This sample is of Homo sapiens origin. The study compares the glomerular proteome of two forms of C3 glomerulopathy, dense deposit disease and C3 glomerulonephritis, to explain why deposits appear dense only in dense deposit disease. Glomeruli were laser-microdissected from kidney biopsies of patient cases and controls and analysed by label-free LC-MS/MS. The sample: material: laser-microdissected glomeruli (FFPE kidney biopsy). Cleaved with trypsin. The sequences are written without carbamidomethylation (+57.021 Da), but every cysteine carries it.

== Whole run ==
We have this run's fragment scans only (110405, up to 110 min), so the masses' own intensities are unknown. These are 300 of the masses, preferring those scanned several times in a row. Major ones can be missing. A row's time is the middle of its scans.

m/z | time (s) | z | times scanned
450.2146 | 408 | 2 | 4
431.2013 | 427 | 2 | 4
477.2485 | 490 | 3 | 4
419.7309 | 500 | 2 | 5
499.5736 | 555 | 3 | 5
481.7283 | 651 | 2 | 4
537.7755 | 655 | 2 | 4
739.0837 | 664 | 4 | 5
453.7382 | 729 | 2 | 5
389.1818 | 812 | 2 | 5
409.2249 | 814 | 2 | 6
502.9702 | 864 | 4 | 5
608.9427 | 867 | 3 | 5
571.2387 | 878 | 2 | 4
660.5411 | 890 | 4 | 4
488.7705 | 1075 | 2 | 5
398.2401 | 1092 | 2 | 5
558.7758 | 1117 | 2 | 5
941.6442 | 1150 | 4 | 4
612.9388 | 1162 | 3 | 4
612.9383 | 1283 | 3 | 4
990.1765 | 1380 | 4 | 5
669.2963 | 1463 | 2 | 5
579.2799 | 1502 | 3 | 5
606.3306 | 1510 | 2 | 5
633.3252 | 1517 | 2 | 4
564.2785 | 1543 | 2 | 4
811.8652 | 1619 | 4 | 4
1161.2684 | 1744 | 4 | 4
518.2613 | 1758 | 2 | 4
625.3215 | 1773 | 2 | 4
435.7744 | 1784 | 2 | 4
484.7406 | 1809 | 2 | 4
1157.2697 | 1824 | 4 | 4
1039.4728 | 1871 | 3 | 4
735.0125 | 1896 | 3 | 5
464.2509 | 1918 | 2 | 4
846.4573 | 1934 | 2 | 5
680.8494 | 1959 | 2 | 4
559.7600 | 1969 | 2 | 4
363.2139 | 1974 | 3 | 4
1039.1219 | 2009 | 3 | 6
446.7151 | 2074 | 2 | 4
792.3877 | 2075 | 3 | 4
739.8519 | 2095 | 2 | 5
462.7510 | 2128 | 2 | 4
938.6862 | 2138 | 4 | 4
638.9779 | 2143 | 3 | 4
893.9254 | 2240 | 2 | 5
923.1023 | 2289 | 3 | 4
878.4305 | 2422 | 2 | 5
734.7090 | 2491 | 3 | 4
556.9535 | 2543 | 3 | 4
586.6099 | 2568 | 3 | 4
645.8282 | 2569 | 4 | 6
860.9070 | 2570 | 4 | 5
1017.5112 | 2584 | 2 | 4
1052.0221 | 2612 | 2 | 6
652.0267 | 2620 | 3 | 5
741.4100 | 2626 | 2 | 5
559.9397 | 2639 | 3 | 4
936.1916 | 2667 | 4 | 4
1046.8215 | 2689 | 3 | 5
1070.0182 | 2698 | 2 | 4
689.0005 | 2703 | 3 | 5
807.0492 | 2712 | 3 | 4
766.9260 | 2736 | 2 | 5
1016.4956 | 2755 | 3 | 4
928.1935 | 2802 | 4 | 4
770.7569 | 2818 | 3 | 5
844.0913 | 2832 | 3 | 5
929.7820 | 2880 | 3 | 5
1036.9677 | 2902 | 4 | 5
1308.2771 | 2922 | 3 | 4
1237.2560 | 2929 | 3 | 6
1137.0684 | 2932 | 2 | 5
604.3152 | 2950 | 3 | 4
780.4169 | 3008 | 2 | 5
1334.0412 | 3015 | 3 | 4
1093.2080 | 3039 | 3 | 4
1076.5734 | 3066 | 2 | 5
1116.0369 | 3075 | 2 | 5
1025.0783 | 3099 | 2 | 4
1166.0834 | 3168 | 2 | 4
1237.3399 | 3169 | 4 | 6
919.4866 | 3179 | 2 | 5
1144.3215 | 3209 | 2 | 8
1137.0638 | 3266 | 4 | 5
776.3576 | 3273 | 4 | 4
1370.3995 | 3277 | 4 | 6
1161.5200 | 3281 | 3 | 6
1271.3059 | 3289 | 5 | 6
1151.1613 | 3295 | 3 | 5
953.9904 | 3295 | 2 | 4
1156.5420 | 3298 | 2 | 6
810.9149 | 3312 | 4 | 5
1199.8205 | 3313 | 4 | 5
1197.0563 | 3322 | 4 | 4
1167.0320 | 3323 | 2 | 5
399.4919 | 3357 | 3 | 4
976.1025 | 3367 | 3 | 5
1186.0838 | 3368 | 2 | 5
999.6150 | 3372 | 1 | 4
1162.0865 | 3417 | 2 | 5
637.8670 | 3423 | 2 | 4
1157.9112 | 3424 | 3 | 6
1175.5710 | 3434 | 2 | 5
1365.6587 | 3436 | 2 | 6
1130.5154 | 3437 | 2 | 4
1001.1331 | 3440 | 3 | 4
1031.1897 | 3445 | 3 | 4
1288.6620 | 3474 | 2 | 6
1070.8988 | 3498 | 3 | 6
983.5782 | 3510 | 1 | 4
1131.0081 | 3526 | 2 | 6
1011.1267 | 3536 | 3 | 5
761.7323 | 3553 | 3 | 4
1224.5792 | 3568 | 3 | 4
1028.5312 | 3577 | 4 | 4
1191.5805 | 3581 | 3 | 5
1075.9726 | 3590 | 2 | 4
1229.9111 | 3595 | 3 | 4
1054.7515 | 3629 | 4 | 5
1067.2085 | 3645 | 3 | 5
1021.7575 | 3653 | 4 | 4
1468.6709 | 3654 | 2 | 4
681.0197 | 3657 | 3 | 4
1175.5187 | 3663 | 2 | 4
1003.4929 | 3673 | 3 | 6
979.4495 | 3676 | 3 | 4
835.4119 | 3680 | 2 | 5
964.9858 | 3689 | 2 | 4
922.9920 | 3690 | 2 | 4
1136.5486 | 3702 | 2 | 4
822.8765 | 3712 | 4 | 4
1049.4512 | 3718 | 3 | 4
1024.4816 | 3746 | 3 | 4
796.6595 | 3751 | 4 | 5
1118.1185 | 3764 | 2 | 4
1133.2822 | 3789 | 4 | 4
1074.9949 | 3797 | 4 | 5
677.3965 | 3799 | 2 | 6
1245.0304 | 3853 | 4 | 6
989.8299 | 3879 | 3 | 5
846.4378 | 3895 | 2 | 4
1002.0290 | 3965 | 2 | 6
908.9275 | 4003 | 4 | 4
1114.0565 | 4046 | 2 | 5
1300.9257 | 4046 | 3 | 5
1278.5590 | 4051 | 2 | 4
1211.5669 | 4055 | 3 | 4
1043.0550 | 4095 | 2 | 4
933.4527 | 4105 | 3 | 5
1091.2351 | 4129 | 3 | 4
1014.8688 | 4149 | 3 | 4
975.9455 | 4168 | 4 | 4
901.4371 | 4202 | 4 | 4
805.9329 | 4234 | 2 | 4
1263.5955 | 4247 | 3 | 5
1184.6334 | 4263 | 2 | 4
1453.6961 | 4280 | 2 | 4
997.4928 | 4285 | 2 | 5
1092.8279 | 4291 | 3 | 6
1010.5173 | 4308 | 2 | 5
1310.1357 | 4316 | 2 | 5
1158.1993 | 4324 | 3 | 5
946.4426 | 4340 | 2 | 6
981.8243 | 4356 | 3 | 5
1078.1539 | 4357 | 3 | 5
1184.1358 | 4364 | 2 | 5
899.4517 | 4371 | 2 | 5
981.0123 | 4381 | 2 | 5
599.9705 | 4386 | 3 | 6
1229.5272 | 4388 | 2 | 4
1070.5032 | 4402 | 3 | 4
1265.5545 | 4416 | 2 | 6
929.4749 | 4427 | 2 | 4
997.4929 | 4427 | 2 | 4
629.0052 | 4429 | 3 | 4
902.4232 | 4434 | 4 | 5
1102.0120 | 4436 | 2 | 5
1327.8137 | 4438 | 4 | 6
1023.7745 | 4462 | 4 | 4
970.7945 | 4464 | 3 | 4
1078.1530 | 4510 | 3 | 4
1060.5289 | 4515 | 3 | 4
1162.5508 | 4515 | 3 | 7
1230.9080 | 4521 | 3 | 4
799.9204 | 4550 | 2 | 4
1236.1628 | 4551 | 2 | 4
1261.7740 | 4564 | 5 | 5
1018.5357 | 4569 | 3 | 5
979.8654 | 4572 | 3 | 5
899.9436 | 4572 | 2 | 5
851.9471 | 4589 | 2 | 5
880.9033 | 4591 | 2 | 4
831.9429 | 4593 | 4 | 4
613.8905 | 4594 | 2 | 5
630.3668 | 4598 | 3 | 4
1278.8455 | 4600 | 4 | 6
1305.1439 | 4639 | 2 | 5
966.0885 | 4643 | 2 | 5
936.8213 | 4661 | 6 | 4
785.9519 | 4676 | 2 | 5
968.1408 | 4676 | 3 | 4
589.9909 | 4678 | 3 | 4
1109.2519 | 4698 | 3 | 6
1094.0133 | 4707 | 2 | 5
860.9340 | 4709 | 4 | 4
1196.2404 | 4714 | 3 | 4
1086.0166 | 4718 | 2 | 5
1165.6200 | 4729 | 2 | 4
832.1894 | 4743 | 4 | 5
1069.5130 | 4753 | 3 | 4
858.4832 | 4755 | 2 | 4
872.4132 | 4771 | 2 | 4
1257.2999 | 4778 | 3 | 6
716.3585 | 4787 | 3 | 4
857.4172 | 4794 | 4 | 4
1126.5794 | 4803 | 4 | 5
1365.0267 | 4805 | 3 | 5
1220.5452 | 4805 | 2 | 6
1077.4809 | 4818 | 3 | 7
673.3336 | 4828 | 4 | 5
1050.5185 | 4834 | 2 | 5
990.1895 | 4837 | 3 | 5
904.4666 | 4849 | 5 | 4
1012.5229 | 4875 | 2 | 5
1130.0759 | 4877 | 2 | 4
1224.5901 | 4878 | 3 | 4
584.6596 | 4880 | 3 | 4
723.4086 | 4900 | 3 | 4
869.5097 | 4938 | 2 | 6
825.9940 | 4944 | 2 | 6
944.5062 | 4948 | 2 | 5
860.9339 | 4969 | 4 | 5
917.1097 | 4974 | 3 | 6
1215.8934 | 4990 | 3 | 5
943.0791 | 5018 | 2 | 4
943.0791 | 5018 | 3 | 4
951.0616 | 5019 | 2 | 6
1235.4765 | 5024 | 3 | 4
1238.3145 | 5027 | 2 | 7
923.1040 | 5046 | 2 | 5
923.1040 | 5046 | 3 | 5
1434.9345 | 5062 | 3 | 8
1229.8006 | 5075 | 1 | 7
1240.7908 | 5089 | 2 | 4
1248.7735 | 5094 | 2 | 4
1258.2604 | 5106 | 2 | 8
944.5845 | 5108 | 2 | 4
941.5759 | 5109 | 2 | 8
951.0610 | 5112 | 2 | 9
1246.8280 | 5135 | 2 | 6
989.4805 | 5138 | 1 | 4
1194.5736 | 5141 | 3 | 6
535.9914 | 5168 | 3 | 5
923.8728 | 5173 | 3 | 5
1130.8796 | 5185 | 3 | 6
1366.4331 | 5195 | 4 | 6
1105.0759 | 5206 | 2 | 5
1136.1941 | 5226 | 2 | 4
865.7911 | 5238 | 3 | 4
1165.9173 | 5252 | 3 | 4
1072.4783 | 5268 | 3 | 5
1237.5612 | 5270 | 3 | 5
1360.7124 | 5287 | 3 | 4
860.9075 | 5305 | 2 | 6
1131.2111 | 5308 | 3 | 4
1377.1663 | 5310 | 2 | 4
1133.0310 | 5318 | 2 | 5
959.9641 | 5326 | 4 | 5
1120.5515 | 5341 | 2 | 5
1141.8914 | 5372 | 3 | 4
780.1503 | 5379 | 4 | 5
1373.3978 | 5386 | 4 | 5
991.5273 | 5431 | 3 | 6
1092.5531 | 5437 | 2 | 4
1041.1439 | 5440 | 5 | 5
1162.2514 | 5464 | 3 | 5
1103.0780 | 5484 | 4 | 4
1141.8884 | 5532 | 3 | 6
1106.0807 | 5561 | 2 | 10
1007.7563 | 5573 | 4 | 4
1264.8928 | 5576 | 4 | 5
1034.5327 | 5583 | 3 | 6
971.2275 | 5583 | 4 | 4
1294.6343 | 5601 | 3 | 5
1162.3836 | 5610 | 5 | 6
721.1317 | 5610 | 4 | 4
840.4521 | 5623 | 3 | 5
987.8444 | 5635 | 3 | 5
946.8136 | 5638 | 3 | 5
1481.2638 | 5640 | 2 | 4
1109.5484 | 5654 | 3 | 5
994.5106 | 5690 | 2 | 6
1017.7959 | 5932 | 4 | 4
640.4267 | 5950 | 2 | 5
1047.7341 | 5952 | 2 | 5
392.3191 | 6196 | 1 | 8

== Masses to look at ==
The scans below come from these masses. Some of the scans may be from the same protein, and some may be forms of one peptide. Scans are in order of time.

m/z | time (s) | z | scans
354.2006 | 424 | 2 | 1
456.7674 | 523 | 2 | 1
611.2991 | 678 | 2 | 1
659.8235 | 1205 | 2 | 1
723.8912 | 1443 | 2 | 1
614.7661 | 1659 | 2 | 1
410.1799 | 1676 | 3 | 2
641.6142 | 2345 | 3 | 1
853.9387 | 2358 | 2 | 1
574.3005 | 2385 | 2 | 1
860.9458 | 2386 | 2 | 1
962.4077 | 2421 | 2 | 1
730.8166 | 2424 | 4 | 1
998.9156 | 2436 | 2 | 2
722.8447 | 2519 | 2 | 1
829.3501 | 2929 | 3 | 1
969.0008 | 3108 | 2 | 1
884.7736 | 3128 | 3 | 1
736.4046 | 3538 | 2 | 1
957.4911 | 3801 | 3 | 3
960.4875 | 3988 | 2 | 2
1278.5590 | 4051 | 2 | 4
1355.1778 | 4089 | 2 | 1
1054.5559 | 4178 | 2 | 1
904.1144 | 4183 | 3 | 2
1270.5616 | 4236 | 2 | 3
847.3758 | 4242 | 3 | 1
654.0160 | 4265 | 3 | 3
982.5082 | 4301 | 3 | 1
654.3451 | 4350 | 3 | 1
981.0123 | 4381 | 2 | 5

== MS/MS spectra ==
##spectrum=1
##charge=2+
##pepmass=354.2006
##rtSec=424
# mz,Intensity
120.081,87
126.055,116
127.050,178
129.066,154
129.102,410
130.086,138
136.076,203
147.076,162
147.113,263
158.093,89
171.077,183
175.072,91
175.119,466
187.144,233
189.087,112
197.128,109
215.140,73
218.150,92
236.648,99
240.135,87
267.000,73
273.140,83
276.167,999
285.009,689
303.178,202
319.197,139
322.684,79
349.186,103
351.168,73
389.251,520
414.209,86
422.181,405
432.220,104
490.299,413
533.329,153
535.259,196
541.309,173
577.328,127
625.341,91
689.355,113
Peak identities:
m/z 129.10: y1-H2O
m/z 147.11: y1
m/z 147.08: a2
m/z 533.33: y5
m/z 319.20: y3
m/z 130.09: y1-NH3
m/z 218.15: y2
m/z 175.07: b2
Hits:
1. SSTITAK: 0.90
From: Tenascin (TNC, P24821)

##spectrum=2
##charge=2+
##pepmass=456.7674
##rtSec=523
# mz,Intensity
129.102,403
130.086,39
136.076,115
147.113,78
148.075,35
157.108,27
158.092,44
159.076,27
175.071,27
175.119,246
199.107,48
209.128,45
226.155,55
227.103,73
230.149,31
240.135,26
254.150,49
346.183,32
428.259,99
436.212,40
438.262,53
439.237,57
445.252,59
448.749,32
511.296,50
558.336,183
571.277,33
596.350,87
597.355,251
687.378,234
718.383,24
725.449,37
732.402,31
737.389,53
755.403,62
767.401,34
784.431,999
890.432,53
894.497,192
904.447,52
Peak identities:
m/z 784.43: y7
m/z 175.12: y1
m/z 687.38: y6
m/z 558.34: y5
m/z 227.10: int PE
m/z 445.25: y4
m/z 226.16: b2
m/z 199.11: int PE-CO
m/z 209.13: b2-NH3
m/z 158.09: y1-NH3
m/z 767.40: y7-NH3
m/z 346.18: y3
m/z 157.11: y1-H2O
Hits:
1. KPELVNGR: 0.99
From: C4b-binding protein alpha chain (C4BPA, P04003)

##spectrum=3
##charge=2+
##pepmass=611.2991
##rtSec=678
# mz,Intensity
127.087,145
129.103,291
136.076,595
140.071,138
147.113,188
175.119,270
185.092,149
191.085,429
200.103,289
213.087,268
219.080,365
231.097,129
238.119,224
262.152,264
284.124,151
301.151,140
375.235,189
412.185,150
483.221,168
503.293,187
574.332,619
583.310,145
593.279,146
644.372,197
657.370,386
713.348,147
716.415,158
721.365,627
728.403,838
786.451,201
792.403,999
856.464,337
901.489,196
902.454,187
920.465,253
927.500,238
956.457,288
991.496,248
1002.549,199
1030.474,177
Peak identities:
m/z 792.40: y7
m/z 728.40: y7-CH4SO
m/z 721.37: y6
m/z 574.33: y5
m/z 191.09: int AM(ox)-CO
m/z 657.37: y6-CH4SO
m/z 219.08: int AM(ox)
m/z 856.46: y8-CH4SO
m/z 200.10: int AQ
m/z 175.12: y1
m/z 213.09: b2-H2O
m/z 262.15: y2
m/z 920.47: y8
m/z 991.50: y9
m/z 927.50: y9-CH4SO
m/z 375.24: y3
m/z 503.29: y4
m/z 902.45: y8-H2O
m/z 483.22: b5-H2O
m/z 284.12: b3-H2O
m/z 412.19: b4-H2O
m/z 301.15: int TAQ
m/z 231.10: b2
Hits:
1. ETAQAM(ox)AQLSR: 0.99
From: Exostosin-2 (EXT2, Q93063)

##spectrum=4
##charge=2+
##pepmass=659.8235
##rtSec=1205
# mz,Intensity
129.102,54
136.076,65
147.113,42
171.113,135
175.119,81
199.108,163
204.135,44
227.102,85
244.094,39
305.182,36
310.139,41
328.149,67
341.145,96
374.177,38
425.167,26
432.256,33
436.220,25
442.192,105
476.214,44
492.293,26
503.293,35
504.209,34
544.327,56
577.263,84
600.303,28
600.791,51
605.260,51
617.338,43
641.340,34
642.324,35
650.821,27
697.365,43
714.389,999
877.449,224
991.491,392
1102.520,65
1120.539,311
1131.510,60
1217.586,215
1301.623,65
Peak identities:
m/z 991.49: y9
m/z 1120.54: y10
m/z 1217.59: y11
m/z 199.11: b2
m/z 171.11: a2
m/z 328.15: b3
m/z 1102.52: y10-H2O
m/z 129.10: y1-H2O
m/z 204.14: y2
m/z 147.11: y1
m/z 310.14: b3-H2O
m/z 305.18: y3
m/z 650.82: prec-H2O++
Hits:
1. TPEGCEQVLTGK: 0.90
From: C4b-binding protein alpha chain (C4BPA, P04003)

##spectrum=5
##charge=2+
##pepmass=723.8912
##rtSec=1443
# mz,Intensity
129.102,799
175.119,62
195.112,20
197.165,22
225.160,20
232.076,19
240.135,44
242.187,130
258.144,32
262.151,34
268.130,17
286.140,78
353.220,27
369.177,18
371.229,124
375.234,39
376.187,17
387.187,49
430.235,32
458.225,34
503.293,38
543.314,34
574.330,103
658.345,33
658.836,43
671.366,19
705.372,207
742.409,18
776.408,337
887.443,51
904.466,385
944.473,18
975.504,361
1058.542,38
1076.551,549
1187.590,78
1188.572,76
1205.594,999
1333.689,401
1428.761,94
Against scan 3, the neutral mass is about 225.18 Da heavier. Recurring here: scan 3's y1, y2, y3, y4 and y5.
Peak identities:
m/z 1205.59: y11
m/z 1076.55: y10
m/z 1333.69: y12
m/z 904.47: y8
m/z 975.50: y9
m/z 776.41: y7
m/z 705.37: y6
m/z 242.19: b2
m/z 371.23: b3
m/z 574.33: y5
m/z 1187.59: y11-H2O
m/z 1188.57: y11-NH3
m/z 175.12: y1
m/z 887.44: y8-NH3
m/z 240.14: int KE-H2O
m/z 658.84: y12-NH3++
m/z 375.23: y3
m/z 1058.54: y10-H2O
m/z 503.29: y4
m/z 543.31: b5
m/z 262.15: y2
m/z 658.35: y12-H2O++
m/z 258.14: int KE
m/z 353.22: b3-H2O
m/z 225.16: b2-NH3
m/z 671.37: b6
m/z 742.41: b7
Hits:
1. IKETAQAMAQLSR: 0.99
From: Exostosin-2 (EXT2, Q93063)

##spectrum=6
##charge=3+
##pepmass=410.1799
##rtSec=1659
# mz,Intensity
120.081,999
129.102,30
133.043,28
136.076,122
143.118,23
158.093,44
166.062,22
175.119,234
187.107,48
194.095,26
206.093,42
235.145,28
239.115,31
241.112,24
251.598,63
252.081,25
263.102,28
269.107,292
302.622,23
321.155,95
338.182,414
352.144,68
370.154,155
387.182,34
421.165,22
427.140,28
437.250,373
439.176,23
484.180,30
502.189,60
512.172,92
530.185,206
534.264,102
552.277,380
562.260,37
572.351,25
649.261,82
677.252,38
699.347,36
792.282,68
Peak identities:
m/z 120.08: F immonium
m/z 338.18: y2
m/z 552.28: y4
m/z 437.25: y3
m/z 269.11: b2
m/z 175.12: y1
m/z 530.19: b4
m/z 370.15: b3
m/z 136.08: Y immonium
m/z 534.26: y4-H2O
m/z 321.16: y2-NH3
m/z 512.17: b4-H2O
m/z 649.26: a5
m/z 352.14: b3-H2O
m/z 792.28: b6
m/z 502.19: a4
m/z 158.09: y1-NH3
m/z 677.25: b5
m/z 699.35: y5
m/z 239.12: int HT
m/z 263.10: int FD
m/z 133.04: C(cam) immonium
m/z 241.11: a2
Hits:
1. MHTCFDVYR: 0.99
From: Exostosin-2 (EXT2, Q93063)

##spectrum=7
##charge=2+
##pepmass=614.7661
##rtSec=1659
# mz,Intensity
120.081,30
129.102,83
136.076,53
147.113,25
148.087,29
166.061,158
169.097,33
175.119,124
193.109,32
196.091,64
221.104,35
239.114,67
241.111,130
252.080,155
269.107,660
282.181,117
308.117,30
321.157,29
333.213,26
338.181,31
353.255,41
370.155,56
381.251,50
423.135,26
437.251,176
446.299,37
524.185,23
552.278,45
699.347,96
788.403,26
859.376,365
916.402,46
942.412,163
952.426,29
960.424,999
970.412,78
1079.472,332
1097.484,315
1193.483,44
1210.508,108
Same neutral mass as scan 6, in a different charge state and at about the same time. Shared peaks include that scan's b2, b3, y1, y2, y3, y4 and y5.
Peak identities:
m/z 960.42: y7
m/z 269.11: b2
m/z 859.38: y6
m/z 1079.47: y8-H2O
m/z 1097.48: y8
m/z 437.25: y3
m/z 942.41: y7-H2O
m/z 241.11: a2
m/z 175.12: y1
m/z 699.35: y5
m/z 239.11: int HT
m/z 370.16: b3
m/z 136.08: Y immonium
m/z 552.28: y4
m/z 221.10: int HT-H2O
m/z 338.18: y2
m/z 120.08: F immonium
m/z 321.16: y2-NH3
m/z 423.14: int CFD
m/z 524.19: int TCFD
Hits:
1. MHTCFDVYR: 0.99
From: Exostosin-2 (EXT2, Q93063)

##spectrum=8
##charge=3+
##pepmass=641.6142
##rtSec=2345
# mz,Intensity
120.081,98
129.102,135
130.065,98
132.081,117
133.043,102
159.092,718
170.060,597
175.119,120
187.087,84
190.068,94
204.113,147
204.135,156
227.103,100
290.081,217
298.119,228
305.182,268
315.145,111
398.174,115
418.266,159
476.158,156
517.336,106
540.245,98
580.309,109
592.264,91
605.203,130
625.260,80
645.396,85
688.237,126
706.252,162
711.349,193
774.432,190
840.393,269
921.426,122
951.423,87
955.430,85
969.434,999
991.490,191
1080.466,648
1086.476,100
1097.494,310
Relative to scan 4, this peptide measures about 604.19 Da heavier. Recurring here: that scan's y2, y3 and y9.
Peak identities:
m/z 159.09: W immonium
m/z 305.18: y3
m/z 290.08: b2
m/z 991.49: y9
m/z 774.43: y7
m/z 706.25: b5
m/z 418.27: y4
m/z 204.14: y2
m/z 476.16: b3
m/z 129.10: y1-H2O
m/z 605.20: b4
m/z 688.24: b5-H2O
m/z 517.34: y5
m/z 133.04: a1
m/z 645.40: y6
Hits:
1. CEWETPEGCEQVLTGK: 0.99
From: C4b-binding protein alpha chain (C4BPA, P04003)
Likely co-fragmented peptide: WQEEMELYR/2 at m/z 642.29, with y1 175.12, b2 315.15, y4 580.31, y5 711.35, y6 840.39, y7 969.43, y8 1097.49

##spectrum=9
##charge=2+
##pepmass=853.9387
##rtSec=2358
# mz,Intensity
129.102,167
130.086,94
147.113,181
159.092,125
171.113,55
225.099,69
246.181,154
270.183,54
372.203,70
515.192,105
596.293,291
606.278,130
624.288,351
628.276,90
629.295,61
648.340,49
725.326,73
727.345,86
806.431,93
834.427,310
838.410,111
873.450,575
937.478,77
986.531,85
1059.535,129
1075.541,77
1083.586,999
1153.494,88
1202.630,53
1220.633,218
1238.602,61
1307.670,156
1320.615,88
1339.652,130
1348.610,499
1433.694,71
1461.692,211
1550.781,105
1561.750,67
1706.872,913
Peak identities:
m/z 1083.59: y9
m/z 1706.87: prec
m/z 873.45: y7
m/z 1348.61: b12
m/z 624.29: b6
m/z 834.43: b8
m/z 596.29: a6
m/z 1461.69: b13
m/z 147.11: y1
m/z 129.10: a2
m/z 1307.67: y11
m/z 246.18: y2
m/z 606.28: b6-H2O
m/z 1059.54: b10
m/z 159.09: W immonium
m/z 1550.78: y13
m/z 515.19: int PQCE
m/z 130.09: y1-NH3
m/z 806.43: a8
m/z 628.28: int PQCEI
m/z 1320.62: a12
m/z 727.35: int PQCEIV
m/z 986.53: y8
m/z 725.33: int PLPQCE
m/z 1433.69: a13
m/z 225.10: int SH
m/z 1202.63: y10-H2O
m/z 648.34: y5
Hits:
1. GVGWSHPLPQCEIVK: 0.99
From: C4b-binding protein alpha chain (C4BPA, P04003)
Likely co-fragmented peptide: VAVVTYNNEVTTEIR/2 at m/z 854.45, with b2 171.11, b3 270.18, y9 1075.54, y10 1238.60, y11 1339.65

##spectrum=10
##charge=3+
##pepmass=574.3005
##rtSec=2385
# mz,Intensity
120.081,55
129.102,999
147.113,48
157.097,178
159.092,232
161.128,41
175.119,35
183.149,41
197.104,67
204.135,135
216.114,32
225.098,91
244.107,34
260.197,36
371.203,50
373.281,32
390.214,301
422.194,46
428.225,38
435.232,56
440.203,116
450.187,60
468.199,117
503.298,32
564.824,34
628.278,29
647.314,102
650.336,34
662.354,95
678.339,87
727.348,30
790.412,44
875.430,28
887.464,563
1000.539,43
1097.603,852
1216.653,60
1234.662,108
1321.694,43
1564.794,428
Peak identities: no ion series assigned
Hits: no reliable match

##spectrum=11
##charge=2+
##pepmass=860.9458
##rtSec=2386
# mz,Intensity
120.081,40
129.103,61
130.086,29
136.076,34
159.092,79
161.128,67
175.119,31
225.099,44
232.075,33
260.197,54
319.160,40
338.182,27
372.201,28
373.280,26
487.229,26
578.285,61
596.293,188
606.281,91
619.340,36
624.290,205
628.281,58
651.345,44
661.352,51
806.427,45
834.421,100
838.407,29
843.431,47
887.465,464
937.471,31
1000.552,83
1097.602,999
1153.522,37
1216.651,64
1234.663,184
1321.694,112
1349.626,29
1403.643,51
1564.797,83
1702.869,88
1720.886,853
Peak identities: no ion series assigned
Hits: no peptide assigned

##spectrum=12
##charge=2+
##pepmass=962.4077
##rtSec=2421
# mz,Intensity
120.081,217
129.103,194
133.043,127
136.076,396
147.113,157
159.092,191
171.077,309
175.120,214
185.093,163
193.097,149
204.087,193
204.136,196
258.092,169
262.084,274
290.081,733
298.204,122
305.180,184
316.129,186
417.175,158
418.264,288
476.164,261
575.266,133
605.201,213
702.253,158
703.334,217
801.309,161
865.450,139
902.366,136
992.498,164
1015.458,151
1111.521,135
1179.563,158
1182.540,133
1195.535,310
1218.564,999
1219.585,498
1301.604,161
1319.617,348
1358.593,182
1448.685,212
Relative to scan 8, this peptide measures about 0.98 Da heavier. The peaks in common include scan 8's b2, b3, b4, y2, y3 and y4.
Peak identities:
m/z 1218.56: y11
m/z 290.08: b2
m/z 1319.62: y12
m/z 418.26: y4
m/z 262.08: a2
m/z 476.16: b3
m/z 605.20: b4
m/z 1448.69: y13
m/z 204.14: y2
m/z 129.10: y1-H2O
m/z 159.09: W immonium
m/z 316.13: int EW
m/z 305.18: y3
m/z 1301.60: y12-H2O
m/z 417.18: int WET
m/z 147.11: y1
m/z 133.04: a1
Hits:
1. CEWETPEGCEQ(deam)VLTGK: 0.90
From: C4b-binding protein alpha chain (C4BPA, P04003)

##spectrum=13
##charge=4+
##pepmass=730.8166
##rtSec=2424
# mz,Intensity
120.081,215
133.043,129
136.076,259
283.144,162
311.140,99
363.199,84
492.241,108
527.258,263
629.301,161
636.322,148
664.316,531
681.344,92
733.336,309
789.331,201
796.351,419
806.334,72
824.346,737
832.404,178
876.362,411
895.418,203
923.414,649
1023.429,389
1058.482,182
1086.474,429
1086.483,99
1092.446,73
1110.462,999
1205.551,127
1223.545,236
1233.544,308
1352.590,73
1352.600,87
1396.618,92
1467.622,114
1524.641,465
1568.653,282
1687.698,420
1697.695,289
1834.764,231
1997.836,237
Peak identities:
m/z 1110.46: y9
m/z 824.35: b7
m/z 923.41: b8
m/z 664.32: b6
m/z 1524.64: y13
m/z 1086.47: b9
m/z 1687.70: y14
m/z 796.35: a7
m/z 876.36: y7
m/z 1023.43: y8
m/z 1233.54: b10
m/z 1697.70: b14
m/z 1568.65: b13
m/z 527.26: b5
m/z 136.08: Y immonium
m/z 1997.84: y16
m/z 1223.55: y10
m/z 1834.76: y15
m/z 120.08: F immonium
m/z 895.42: a8
m/z 789.33: y6
m/z 1058.48: a9
m/z 283.14: int YF-CO
m/z 629.30: y5
m/z 636.32: a6
m/z 133.04: C(cam) immonium
m/z 1205.55: a10
m/z 1467.62: y12
m/z 492.24: y4
m/z 311.14: int YF
m/z 1396.62: b11
m/z 363.20: y3
m/z 1092.45: y9-H2O
m/z 1352.59: y11
m/z 806.33: b7-H2O
Hits:
1. SRPAN(deam)HCVYFYGDEISFSCHETSR: 0.95
From: C4b-binding protein alpha chain (C4BPA, P04003)

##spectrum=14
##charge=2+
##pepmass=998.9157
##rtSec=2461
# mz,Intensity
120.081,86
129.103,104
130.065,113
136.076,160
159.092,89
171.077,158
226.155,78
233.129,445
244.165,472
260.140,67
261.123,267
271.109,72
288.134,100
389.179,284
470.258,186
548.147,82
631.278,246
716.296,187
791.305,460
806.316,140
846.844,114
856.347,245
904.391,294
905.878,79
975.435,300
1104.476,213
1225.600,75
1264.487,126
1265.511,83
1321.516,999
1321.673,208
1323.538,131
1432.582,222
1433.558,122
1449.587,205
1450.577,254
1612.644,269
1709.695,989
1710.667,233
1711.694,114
Peak identities: no ion series assigned
Hits: none found

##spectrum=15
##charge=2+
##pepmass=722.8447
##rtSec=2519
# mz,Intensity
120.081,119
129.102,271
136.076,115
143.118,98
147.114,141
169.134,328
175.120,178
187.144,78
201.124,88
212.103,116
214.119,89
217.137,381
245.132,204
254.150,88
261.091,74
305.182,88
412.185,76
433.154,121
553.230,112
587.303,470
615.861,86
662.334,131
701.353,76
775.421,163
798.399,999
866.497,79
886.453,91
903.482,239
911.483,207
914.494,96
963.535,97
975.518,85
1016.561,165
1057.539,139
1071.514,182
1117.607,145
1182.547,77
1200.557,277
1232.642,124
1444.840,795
Peak identities:
m/z 798.40: y7
m/z 587.30: y5
m/z 217.14: a2
m/z 1200.56: y10
m/z 129.10: y1-H2O
m/z 911.48: y8
m/z 245.13: b2
m/z 1071.51: y9
m/z 147.11: y1
m/z 212.10: int PN
m/z 1182.55: y10-H2O
m/z 701.35: y6
m/z 261.09: int MQ(deam)
Hits:
1. LMQ(deam)CLPNPEDVK: 0.99
From: C4b-binding protein alpha chain (C4BPA, P04003)

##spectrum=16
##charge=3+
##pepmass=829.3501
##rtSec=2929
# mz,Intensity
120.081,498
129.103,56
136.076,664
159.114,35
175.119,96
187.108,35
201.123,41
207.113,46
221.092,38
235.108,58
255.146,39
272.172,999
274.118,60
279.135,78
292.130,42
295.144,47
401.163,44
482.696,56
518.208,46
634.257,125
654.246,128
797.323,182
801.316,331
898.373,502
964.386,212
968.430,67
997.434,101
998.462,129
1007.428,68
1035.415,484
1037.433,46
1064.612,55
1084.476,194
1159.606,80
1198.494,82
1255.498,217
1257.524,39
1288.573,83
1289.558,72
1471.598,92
Peak identities:
m/z 272.17: y2
m/z 136.08: Y immonium
m/z 898.37: y7
m/z 120.08: F immonium
m/z 1035.42: b9
m/z 801.32: b7
m/z 1255.50: b11
m/z 964.39: b8
m/z 1084.48: y9
m/z 797.32: y6
m/z 654.25: b6
m/z 634.26: y5
m/z 997.43: y8
m/z 175.12: y1
m/z 1471.60: b13-H2O
m/z 1288.57: y11
m/z 1198.49: b10
m/z 1007.43: a9
m/z 274.12: y4++
m/z 235.11: int YA
m/z 482.70: b8++
m/z 518.21: b9++
m/z 207.11: int YA-CO
m/z 401.16: b7++
m/z 292.13: int AYG
m/z 201.12: int VT
m/z 255.15: y2-NH3
m/z 221.09: int YG
m/z 187.11: int SV
m/z 159.11: int SV-CO
Hits:
1. HSGEENFYAYGFSVTYSCDPR: 0.99
From: C4b-binding protein alpha chain (C4BPA, P04003)

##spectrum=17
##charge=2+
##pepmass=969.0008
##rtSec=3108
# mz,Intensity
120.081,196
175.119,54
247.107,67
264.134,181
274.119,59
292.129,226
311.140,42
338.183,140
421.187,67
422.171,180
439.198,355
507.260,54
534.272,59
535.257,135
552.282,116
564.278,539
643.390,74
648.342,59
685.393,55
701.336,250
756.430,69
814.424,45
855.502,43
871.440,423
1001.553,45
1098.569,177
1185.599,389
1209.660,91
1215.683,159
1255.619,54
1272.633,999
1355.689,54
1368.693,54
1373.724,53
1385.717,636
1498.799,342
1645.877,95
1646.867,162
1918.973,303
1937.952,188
Peak identities:
m/z 1272.63: y11
m/z 1385.72: y12
m/z 564.28: y4
m/z 871.44: y7
m/z 1185.60: y10
m/z 439.20: b3
m/z 1498.80: y13
m/z 701.34: y5
m/z 292.13: b2
m/z 120.08: F immonium
m/z 264.13: a2
m/z 422.17: b3-NH3
m/z 1098.57: y9
m/z 1646.87: y14 M+1
m/z 338.18: y2
m/z 535.26: b4-NH3
m/z 552.28: b4
m/z 1645.88: y14
m/z 421.19: b3-H2O
m/z 534.27: b4-H2O
m/z 274.12: b2-H2O
m/z 648.34: b5-NH3
m/z 175.12: y1
m/z 1368.69: y12-NH3
m/z 1373.72: b12
m/z 814.42: y6
m/z 311.14: int YF
Hits:
1. QYFLLSSQVGLHPEYR: 0.99
From: Exostosin-2 (EXT2, Q93063)

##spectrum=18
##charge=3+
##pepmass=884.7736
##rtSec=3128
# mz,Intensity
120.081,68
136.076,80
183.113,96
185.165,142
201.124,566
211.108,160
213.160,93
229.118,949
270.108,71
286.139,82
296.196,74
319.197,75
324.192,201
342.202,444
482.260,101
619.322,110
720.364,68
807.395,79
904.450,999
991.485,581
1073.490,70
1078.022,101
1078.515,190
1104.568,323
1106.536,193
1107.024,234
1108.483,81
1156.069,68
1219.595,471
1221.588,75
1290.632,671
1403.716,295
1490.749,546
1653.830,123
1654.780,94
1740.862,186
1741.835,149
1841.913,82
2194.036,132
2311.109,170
Peak identities:
m/z 904.45: y8
m/z 229.12: b2
m/z 1290.63: y12
m/z 991.49: y9
m/z 201.12: a2
m/z 1490.75: y14
m/z 1219.60: y11
m/z 342.20: b3
m/z 1104.57: y10
m/z 1403.72: y13
m/z 324.19: b3-H2O
m/z 1106.54: y21++
m/z 1078.52: y20++ M+1
m/z 1740.86: y16
m/z 2311.11: y22
m/z 211.11: b2-H2O
m/z 185.17: int VI-CO
m/z 2194.04: y21-H2O
m/z 1653.83: y15
m/z 619.32: y5
m/z 482.26: y4
m/z 1078.02: y20++
m/z 213.16: int VI
m/z 286.14: int PST
m/z 1841.91: y17
m/z 136.08: Y immonium
m/z 807.40: y7
m/z 319.20: y3
m/z 270.11: int GPD
m/z 720.36: y6
m/z 1156.07: y22++
Hits:
1. EVIVGPDTTSYSLADLSPSTHYTAK: 0.99
From: Tenascin (TNC, P24821)

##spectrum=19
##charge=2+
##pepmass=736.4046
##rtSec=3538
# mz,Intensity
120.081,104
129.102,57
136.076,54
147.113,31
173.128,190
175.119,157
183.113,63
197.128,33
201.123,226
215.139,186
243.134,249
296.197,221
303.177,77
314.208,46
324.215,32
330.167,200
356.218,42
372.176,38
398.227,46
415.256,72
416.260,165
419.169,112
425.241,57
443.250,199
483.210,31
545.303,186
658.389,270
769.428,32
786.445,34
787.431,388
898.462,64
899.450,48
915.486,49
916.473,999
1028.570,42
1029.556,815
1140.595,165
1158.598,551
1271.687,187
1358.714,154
Peak identities:
m/z 916.47: y7
m/z 1029.56: y8
m/z 1158.60: y9
m/z 787.43: y6
m/z 658.39: y5
m/z 243.13: int LE
m/z 201.12: b2
m/z 296.20: b3-H2O
m/z 330.17: int SLE
m/z 443.25: b4
m/z 173.13: a2
m/z 1271.69: y10
m/z 545.30: y4
m/z 215.14: int LE-CO
m/z 1140.60: y9-H2O
m/z 416.26: y3
m/z 175.12: y1
m/z 1358.71: y11
m/z 303.18: y2
m/z 415.26: a4
m/z 898.46: y7-H2O
m/z 183.11: b2-H2O
m/z 425.24: b4-H2O
m/z 899.45: y7-NH3
m/z 314.21: b3
m/z 356.22: int LEI
m/z 372.18: int EIE
m/z 769.43: y6-H2O
Hits:
1. LSLEIEQ(deam)LELQR: 0.99
From: C4b-binding protein alpha chain (C4BPA, P04003)

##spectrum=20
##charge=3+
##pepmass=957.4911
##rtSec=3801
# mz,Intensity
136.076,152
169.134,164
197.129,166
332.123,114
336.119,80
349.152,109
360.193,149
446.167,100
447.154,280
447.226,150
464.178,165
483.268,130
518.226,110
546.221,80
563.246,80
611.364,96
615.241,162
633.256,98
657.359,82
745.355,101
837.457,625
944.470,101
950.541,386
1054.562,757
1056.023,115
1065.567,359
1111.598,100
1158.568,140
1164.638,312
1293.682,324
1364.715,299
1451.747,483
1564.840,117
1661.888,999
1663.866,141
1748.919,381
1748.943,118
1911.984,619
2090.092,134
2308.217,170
Peak identities:
m/z 1661.89: y16
m/z 1054.56: y20++
m/z 837.46: y8
m/z 1911.98: y18
m/z 1451.75: y14
m/z 950.54: y9
m/z 1748.92: y17
m/z 1065.57: y10
m/z 1293.68: y12
m/z 1164.64: y11
m/z 1364.72: y13
m/z 447.15: b4-NH3
m/z 2308.22: y22
m/z 197.13: int PV
m/z 464.18: b4
m/z 169.13: int PV-CO
m/z 136.08: Y immonium
m/z 447.23: int PVYS
m/z 360.19: int PVY
m/z 2090.09: y20-H2O
m/z 483.27: y5
m/z 1564.84: y15
m/z 332.12: b3-NH3
m/z 349.15: b3
m/z 745.36: b7-H2O
m/z 446.17: b4-H2O
m/z 633.26: b6-NH3
m/z 611.36: y6
m/z 657.36: int PVYSPL
m/z 336.12: int GYD
m/z 546.22: b5-NH3
m/z 563.25: b5
Hits:
1. QGYDVSIPVYSPLSAEVDLPEKGPGPR: 0.99
From: Exostosin-2 (EXT2, Q93063)

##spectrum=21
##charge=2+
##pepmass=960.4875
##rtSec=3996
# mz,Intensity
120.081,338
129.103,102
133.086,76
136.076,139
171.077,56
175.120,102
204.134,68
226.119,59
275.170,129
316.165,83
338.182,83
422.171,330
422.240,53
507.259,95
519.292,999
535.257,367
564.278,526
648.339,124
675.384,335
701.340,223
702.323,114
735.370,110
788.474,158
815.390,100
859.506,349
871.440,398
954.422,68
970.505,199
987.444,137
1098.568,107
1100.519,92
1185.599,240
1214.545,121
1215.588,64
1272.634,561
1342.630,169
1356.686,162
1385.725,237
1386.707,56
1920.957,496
Against scan 17, this peptide measures about 17.03 Da lighter. Shared peaks include that scan's y2, y4, y5, y7, y9, y10, y11 and y12. Moved by the same mass: scan 17's b3 to 422.17, b4 to 535.26, b12 to 1356.69.
Peak identities:
m/z 1272.63: y11
m/z 564.28: y4
m/z 871.44: y7
m/z 535.26: b4
m/z 120.08: F immonium
m/z 422.17: b3
m/z 1185.60: y10
m/z 1385.73: y12
m/z 701.34: y5
m/z 970.51: y8
m/z 1356.69: b12
m/z 136.08: Y immonium
m/z 648.34: b5
m/z 735.37: b6
m/z 1098.57: y9
m/z 175.12: y1
m/z 507.26: a4
m/z 338.18: y2
Hits:
1. (pyro)-QYFLLSSQVGLHPEYR: 0.99
From: Exostosin-2 (EXT2, Q93063)
Likely co-fragmented peptide: FGSAMAHLGDLNQDGYNDIAIGVPFAGK/3 at m/z 960.13, with y2 204.13, y3 275.17, y4 422.24, y5 519.29, y7 675.38, b8 815.39, y9 859.51, b11 1100.52

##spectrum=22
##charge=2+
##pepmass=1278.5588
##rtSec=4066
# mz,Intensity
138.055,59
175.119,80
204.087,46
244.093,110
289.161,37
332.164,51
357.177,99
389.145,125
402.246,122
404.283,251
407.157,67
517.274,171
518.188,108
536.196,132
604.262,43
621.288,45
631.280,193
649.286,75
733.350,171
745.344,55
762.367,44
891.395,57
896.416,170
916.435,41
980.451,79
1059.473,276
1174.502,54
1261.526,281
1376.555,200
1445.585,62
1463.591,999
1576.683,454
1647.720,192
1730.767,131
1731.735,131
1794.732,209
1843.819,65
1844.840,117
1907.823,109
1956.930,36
Peak identities:
m/z 1463.59: y12
m/z 1576.68: y13
m/z 1261.53: y10
m/z 1059.47: y8
m/z 1794.73: y15
m/z 1376.56: y11
m/z 631.28: y10++
m/z 1647.72: y14
m/z 733.35: y6
m/z 517.27: y4
m/z 896.42: y7
m/z 536.20: b4
m/z 389.15: b3-H2O
m/z 402.25: y3
m/z 244.09: int NE
m/z 1907.82: y16
m/z 518.19: b4-H2O
m/z 357.18: int NEL
m/z 175.12: y1
m/z 980.45: b8
m/z 649.29: b5
m/z 407.16: b3
m/z 1445.59: y12-H2O
m/z 891.40: b7-H2O
m/z 745.34: b6-NH3
m/z 1174.50: y9
m/z 332.16: int LM(ox)A
m/z 621.29: a5
m/z 762.37: b6
m/z 289.16: y2
m/z 1956.93: y17-CH4SO
Hits:
1. EYNELLM(ox)AISDSDYYTDDINR: 0.99
From: Exostosin-2 (EXT2, Q93063)

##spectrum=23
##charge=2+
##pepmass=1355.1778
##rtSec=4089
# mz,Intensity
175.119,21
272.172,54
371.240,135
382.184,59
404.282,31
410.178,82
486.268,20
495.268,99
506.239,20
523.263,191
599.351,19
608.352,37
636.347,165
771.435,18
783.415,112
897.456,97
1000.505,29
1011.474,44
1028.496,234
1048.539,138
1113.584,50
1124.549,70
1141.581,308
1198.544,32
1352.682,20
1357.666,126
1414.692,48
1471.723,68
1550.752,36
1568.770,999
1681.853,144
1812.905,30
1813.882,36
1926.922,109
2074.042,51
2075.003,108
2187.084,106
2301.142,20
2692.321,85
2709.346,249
Peak identities:
m/z 1568.77: y15
m/z 1141.58: b10
m/z 2709.35: prec
m/z 1028.50: b9
m/z 523.26: b5
m/z 636.35: b6
m/z 1681.85: y16
m/z 1048.54: y9
m/z 371.24: y3
m/z 1357.67: y12
m/z 783.42: b7
m/z 1926.92: y18
m/z 2187.08: y20
m/z 495.27: a5
m/z 897.46: b8
m/z 410.18: b4
m/z 1124.55: b10-NH3
m/z 1471.72: y14
m/z 382.18: a4
m/z 272.17: y2
m/z 1113.58: a10
m/z 1414.69: y13
m/z 1011.47: b9-NH3
m/z 608.35: a6
m/z 1550.75: y15-H2O
m/z 1812.91: y17
m/z 1000.51: a9
m/z 175.12: y1
m/z 506.24: b5-NH3
m/z 486.27: y4
m/z 1352.68: b13
m/z 599.35: y5
m/z 771.44: y7
Hits:
1. GTNHLLFNMLPGGPPDYNTALDVPR: 0.99
From: Exostosin-2 (EXT2, Q93063)

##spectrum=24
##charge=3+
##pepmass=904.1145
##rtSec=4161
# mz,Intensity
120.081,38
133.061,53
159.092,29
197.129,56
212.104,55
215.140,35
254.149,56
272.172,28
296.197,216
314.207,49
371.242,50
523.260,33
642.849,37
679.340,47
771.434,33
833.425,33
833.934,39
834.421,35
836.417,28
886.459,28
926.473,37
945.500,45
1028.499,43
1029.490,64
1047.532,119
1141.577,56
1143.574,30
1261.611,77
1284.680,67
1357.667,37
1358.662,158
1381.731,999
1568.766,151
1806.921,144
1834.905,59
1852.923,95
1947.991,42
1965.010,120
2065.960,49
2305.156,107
Relative to scan 23, this peptide measures about 0.98 Da heavier. Recurring here: scan 23's b5, b9, b10, y2, y3 and y7. Moved by the same mass: that scan's y12 to 1358.66.
Peak identities:
m/z 1358.66: y12
m/z 1261.61: y11
m/z 1029.49: y19-NH3++
m/z 1141.58: b10
m/z 371.24: y3
m/z 1028.50: b9
m/z 833.93: y16-NH3++ M+1
m/z 120.08: F immonium
m/z 523.26: b5
m/z 771.43: y7
m/z 833.43: y16-NH3++
m/z 886.46: y8
m/z 272.17: y2
Hits:
1. GTNHLLFNMLPGGPPDYN(deam)TALDVPR: 0.85
2. something unlisted: 0.15
From: Exostosin-2 (EXT2, Q93063)

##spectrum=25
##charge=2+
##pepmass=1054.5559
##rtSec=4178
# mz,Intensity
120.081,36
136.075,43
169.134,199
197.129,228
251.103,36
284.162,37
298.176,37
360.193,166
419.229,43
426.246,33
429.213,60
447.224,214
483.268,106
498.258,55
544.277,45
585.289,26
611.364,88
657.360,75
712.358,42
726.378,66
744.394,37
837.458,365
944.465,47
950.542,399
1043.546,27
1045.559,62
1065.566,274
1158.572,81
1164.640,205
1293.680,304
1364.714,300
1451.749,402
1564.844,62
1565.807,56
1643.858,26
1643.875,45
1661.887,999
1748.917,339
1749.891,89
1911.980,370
Against scan 20, this peptide measures about 762.35 Da lighter. Shared peaks include that scan's y11, y12, y13, y14, y15, y16, y17 and y18.
Peak identities:
m/z 1661.89: y16
m/z 1451.75: y14
m/z 950.54: y9
m/z 1911.98: y18
m/z 837.46: y8
m/z 1748.92: y17
m/z 1293.68: y12
m/z 1364.71: y13
m/z 1065.57: y10
m/z 197.13: b2
m/z 447.22: b4
m/z 1164.64: y11
m/z 169.13: a2
m/z 360.19: b3
m/z 483.27: y5
m/z 611.36: y6
m/z 1158.57: b11
m/z 657.36: b6
m/z 726.38: y14++
m/z 1564.84: y15
m/z 1045.56: prec-H2O++
m/z 429.21: b4-H2O
m/z 498.26: int PLSAE
m/z 944.47: b9
m/z 544.28: b5
m/z 1643.88: y16-H2O
m/z 136.08: Y immonium
m/z 419.23: a4
m/z 298.18: int SPL
m/z 744.39: b7
m/z 251.10: int YS
m/z 426.25: y4
m/z 1043.55: b10
Hits:
1. PVYSPLSAEVDLPEKGPGPR: 0.99
From: Exostosin-2 (EXT2, Q93063)

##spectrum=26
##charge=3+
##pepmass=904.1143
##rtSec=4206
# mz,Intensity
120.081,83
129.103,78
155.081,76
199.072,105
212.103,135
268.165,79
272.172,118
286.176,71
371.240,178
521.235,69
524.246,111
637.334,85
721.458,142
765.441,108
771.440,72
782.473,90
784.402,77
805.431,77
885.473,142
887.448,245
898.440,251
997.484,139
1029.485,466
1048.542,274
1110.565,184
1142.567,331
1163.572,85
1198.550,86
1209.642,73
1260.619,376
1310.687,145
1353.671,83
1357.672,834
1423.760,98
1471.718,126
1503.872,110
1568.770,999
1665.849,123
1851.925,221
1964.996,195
The same precursor as scan 24. A modification may sit on another residue here, which would move the fragments between the two sites. Recurring here: scan 24's y2, y3 and y7.
Peak identities:
m/z 1568.77: y15
m/z 1357.67: y12
m/z 1029.49: b9
m/z 1260.62: y11
m/z 1142.57: b10
m/z 1048.54: y9
m/z 898.44: b8
m/z 371.24: y3
m/z 885.47: y8
m/z 212.10: int PGG
m/z 1471.72: y14
m/z 272.17: y2
m/z 524.25: b5
m/z 637.33: b6
m/z 1163.57: y10
m/z 1353.67: b13
m/z 120.08: F immonium
m/z 268.17: int LPG
m/z 784.40: b7
m/z 155.08: int PG
m/z 771.44: y7
m/z 286.18: int TAL
m/z 521.24: int PGGPPD
Hits:
1. GTN(deam)HLLFNMLPGGPPDYNTALDVPR: 0.90
From: Exostosin-2 (EXT2, Q93063)

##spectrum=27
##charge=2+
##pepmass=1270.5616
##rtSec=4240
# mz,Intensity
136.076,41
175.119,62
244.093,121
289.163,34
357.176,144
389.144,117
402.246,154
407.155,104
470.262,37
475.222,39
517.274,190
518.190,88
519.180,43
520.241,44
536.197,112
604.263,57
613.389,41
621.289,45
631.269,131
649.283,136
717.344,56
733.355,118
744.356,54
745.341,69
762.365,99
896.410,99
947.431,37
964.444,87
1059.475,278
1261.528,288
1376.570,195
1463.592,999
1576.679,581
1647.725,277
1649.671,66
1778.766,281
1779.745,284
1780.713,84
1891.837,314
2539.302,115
Compared with scan 22, the neutral mass is about 15.99 Da lighter. The peaks in common include scan 22's y7, y8, y10, y10++, y11, y12, y13 and y14. Moved by the same mass: that scan's b8 to 964.44, y15 to 1778.77, y16 to 1891.84.
Peak identities:
m/z 1463.59: y12
m/z 1576.68: y13
m/z 1891.84: y16
m/z 1261.53: y10
m/z 1778.77: y15
m/z 1059.48: y8
m/z 1647.73: y14
m/z 1376.57: y11
m/z 517.27: y4
m/z 402.25: y3
m/z 357.18: int NEL
m/z 649.28: b5
m/z 631.27: y10++
m/z 244.09: int NE
m/z 733.36: y6
m/z 389.14: b3-H2O
m/z 536.20: b4
m/z 407.16: b3
m/z 762.37: b6
m/z 896.41: y7
m/z 518.19: b4-H2O
m/z 964.44: b8
m/z 745.34: b6-NH3
m/z 175.12: y1
m/z 744.36: b6-H2O
m/z 621.29: a5
m/z 520.24: int YNEL
m/z 136.08: Y immonium
m/z 947.43: b8-NH3
m/z 470.26: int NELL
m/z 289.16: y2
Hits:
1. EYNELLMAISDSDYYTDDINR: 0.99
From: Exostosin-2 (EXT2, Q93063)

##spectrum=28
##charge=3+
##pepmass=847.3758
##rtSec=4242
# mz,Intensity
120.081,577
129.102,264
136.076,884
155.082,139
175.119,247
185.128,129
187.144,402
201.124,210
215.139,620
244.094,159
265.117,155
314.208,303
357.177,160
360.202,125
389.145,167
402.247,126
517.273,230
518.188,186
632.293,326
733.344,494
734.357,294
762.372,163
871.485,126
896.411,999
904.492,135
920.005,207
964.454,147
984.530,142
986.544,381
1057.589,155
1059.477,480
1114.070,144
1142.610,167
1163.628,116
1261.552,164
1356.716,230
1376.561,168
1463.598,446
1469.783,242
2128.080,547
Same neutral mass as scan 27, at another charge and at about the same time. Shared peaks include scan 27's y3, y4, y6, y7, y8, y10, y11 and y12.
Peak identities:
m/z 896.41: y7
m/z 136.08: Y immonium
m/z 733.34: y6
m/z 1059.48: y8
m/z 1463.60: y12
m/z 632.29: y5
m/z 175.12: y1
m/z 517.27: y4
m/z 201.12: int IS
m/z 518.19: b4-H2O
m/z 1376.56: y11
m/z 389.15: b3-H2O
m/z 1261.55: y10
m/z 762.37: b6
m/z 357.18: int NEL
m/z 244.09: int NE
m/z 265.12: a2
m/z 964.45: b8
m/z 185.13: int AI
m/z 402.25: y3
Hits:
1. EYNELLMAISDSDYYTDDINR: 0.99
From: Exostosin-2 (EXT2, Q93063)

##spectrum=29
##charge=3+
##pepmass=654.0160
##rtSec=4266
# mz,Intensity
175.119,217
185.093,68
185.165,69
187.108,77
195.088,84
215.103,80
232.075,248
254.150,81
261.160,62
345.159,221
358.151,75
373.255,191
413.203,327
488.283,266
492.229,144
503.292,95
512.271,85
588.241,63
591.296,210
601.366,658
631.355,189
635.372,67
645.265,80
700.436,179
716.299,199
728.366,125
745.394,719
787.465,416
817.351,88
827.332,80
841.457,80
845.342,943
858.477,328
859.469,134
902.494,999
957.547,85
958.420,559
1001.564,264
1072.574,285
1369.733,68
Peak identities:
m/z 745.39: y6
m/z 858.48: y7
m/z 413.20: int PSID
m/z 1072.57: y9
m/z 232.08: b2
m/z 345.16: b3
m/z 175.12: y1
m/z 591.30: b5
m/z 631.36: y5
m/z 492.23: b4
m/z 728.37: y6-NH3
m/z 503.29: y4
m/z 957.55: y8
m/z 512.27: int PSIDV
m/z 841.46: y7-NH3
m/z 1369.73: y12
Hits:
1. ACLFVPSIDVLNQNTLR: 0.99
From: Exostosin-2 (EXT2, Q93063)

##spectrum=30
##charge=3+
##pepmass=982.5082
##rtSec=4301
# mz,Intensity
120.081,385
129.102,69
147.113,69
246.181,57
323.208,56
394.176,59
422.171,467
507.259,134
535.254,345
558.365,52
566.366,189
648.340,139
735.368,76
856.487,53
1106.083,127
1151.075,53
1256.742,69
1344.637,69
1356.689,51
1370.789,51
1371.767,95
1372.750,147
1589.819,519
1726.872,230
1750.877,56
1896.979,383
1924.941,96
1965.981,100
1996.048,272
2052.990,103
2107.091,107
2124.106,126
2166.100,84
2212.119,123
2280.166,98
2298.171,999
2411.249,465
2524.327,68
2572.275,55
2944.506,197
Against scan 21, the neutral mass is about 1025.54 Da heavier. Shared peaks include that scan's b3, b4, b5, b6 and b12. Shifted by that mass: that scan's y4 to 1589.82 (y13 here), y5 to 1726.87 (y14 here), y7 to 1896.98 (y16 here), y8 to 1996.05 (y17 here), y9 to 2124.11 (y18 here).
Peak identities:
m/z 2298.17: y20
m/z 1589.82: y13
m/z 422.17: b3
m/z 2411.25: y21
m/z 120.08: F immonium
m/z 1896.98: y16
m/z 535.25: b4
m/z 1996.05: y17
m/z 1726.87: y14
m/z 648.34: b5
m/z 507.26: a4
m/z 1106.08: y19++
m/z 2124.11: y18
m/z 2107.09: y18-NH3
m/z 2280.17: y20-H2O
m/z 735.37: b6
m/z 147.11: y1
m/z 129.10: y1-H2O
m/z 2524.33: y22
m/z 394.18: a3
m/z 246.18: y2
m/z 2572.28: b22
m/z 558.37: y5
m/z 1356.69: b12
Hits:
1. (pyro)-QYFLLSSQVGLHPEYREDLEALQVK: 0.99
From: Exostosin-2 (EXT2, Q93063)

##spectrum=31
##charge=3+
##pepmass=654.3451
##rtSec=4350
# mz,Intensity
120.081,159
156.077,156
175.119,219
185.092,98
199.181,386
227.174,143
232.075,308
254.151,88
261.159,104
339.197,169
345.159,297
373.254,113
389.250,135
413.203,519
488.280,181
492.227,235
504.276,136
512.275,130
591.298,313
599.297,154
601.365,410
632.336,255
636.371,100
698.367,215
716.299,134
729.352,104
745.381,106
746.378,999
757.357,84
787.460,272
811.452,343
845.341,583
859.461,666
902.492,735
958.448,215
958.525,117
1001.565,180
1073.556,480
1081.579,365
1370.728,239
Against scan 29, the neutral mass is about 0.99 Da heavier. Shared peaks include scan 29's b2, b3, b4, b5 and y1. Moved by the same mass: scan 29's y4 to 504.28, y5 to 632.34, y6 to 746.38, y7 to 859.46, y8 to 958.53.
Peak identities:
m/z 746.38: y6
m/z 859.46: y7
m/z 413.20: int PSID
m/z 1073.56: y9
m/z 591.30: b5
m/z 232.08: b2
m/z 345.16: b3
m/z 632.34: y5
m/z 1370.73: y12
m/z 492.23: b4
m/z 175.12: y1
m/z 120.08: F immonium
m/z 504.28: y4
m/z 389.25: y3
m/z 958.53: y8
m/z 729.35: y6-NH3
m/z 261.16: int LF
m/z 185.09: int PS
Hits:
1. ACLFVPSIDVLNQN(deam)TLR: 0.98
From: Exostosin-2 (EXT2, Q93063)

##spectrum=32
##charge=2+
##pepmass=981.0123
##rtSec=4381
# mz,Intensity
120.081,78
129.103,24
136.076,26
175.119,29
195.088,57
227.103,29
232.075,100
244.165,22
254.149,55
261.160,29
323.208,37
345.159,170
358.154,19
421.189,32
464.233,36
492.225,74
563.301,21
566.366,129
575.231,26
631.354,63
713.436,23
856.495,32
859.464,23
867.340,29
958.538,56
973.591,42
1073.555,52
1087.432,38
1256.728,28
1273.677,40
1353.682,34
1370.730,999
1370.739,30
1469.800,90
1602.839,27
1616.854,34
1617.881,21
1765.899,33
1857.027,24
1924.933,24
The same neutral mass as scan 31, in a different charge state. A modification may sit on another residue here, which would move the fragments between the two sites. Recurring here: that scan's b2, b3, b4, y1, y7, y8, y9 and y12.
Peak identities:
m/z 1370.73: y12
m/z 345.16: b3
m/z 232.08: b2
m/z 1469.80: y13
m/z 120.08: F immonium
m/z 492.23: b4
m/z 631.35: y5
m/z 958.54: y8
m/z 1073.56: y9
m/z 1273.68: y11
m/z 464.23: a4
m/z 1616.85: y14
m/z 421.19: int CLF
m/z 175.12: y1
m/z 261.16: int LF
m/z 859.46: y7
Hits:
1. ACLFVPSIDVLN(deam)QNTLR: 0.95
From: Exostosin-2 (EXT2, Q93063)

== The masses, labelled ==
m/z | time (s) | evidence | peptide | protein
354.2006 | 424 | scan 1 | SSTITAK | TNC
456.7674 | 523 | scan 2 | KPELVNGR | C4BPA
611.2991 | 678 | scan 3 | ETAQAM(ox)AQLSR | EXT2
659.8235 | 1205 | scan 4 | TPEGCEQVLTGK | C4BPA
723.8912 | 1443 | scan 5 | IKETAQAMAQLSR | EXT2
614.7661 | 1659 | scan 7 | MHTCFDVYR | EXT2
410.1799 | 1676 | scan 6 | MHTCFDVYR | EXT2
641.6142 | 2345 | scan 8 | CEWETPEGCEQVLTGK | C4BPA
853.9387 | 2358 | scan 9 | GVGWSHPLPQCEIVK | C4BPA
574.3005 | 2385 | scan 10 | no label | -
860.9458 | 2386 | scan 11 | no label | -
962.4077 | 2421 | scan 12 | CEWETPEGCEQ(deam)VLTGK | C4BPA
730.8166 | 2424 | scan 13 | SRPAN(deam)HCVYFYGDEISFSCHETSR | C4BPA
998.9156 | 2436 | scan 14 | no label | -
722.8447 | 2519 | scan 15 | LMQ(deam)CLPNPEDVK | C4BPA
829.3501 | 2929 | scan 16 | HSGEENFYAYGFSVTYSCDPR | C4BPA
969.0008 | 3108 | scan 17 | QYFLLSSQVGLHPEYR | EXT2
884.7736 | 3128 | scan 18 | EVIVGPDTTSYSLADLSPSTHYTAK | TNC
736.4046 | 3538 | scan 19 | LSLEIEQ(deam)LELQR | C4BPA
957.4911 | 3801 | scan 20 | QGYDVSIPVYSPLSAEVDLPEKGPGPR | EXT2
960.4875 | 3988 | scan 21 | (pyro)-QYFLLSSQVGLHPEYR | EXT2
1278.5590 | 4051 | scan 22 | EYNELLM(ox)AISDSDYYTDDINR | EXT2
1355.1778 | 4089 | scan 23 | GTNHLLFNMLPGGPPDYNTALDVPR | EXT2
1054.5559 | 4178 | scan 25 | PVYSPLSAEVDLPEKGPGPR | EXT2
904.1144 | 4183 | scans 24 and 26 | GTN(deam)HLLFNMLPGGPPDYNTALDVPR | EXT2
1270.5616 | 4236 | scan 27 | EYNELLMAISDSDYYTDDINR | EXT2
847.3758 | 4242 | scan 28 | EYNELLMAISDSDYYTDDINR | EXT2
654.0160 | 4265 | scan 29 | ACLFVPSIDVLNQNTLR | EXT2
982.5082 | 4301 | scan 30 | (pyro)-QYFLLSSQVGLHPEYREDLEALQVK | EXT2
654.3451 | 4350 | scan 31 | ACLFVPSIDVLNQN(deam)TLR | EXT2
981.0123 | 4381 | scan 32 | ACLFVPSIDVLN(deam)QNTLR | EXT2

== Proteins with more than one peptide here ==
- Scans 1 and 18: 2 peptides of Tenascin (TNC, P24821). These scans cover residues 1876-1882 and 1930-1954 of its 2201 residues.
- Scans 2, 4, 8, 9, 12, 13, 15, 16 and 19: 8 peptides of C4b-binding protein alpha chain (C4BPA, P04003). These scans cover residues 160-174, 186-206, 381-404, 486-493, 538-553, 555-566 and 574-585 of its 597 residues.
- Scans 3, 5, 6, 7, 17, 20, 21, 22, 23, 24, 25, 26, 27, 28, 29, 30, 31 and 32: 10 peptides of Exostosin-2 (EXT2, Q93063). These scans cover residues 87-95, 129-179, 183-207 and 224-275 of its 718 residues.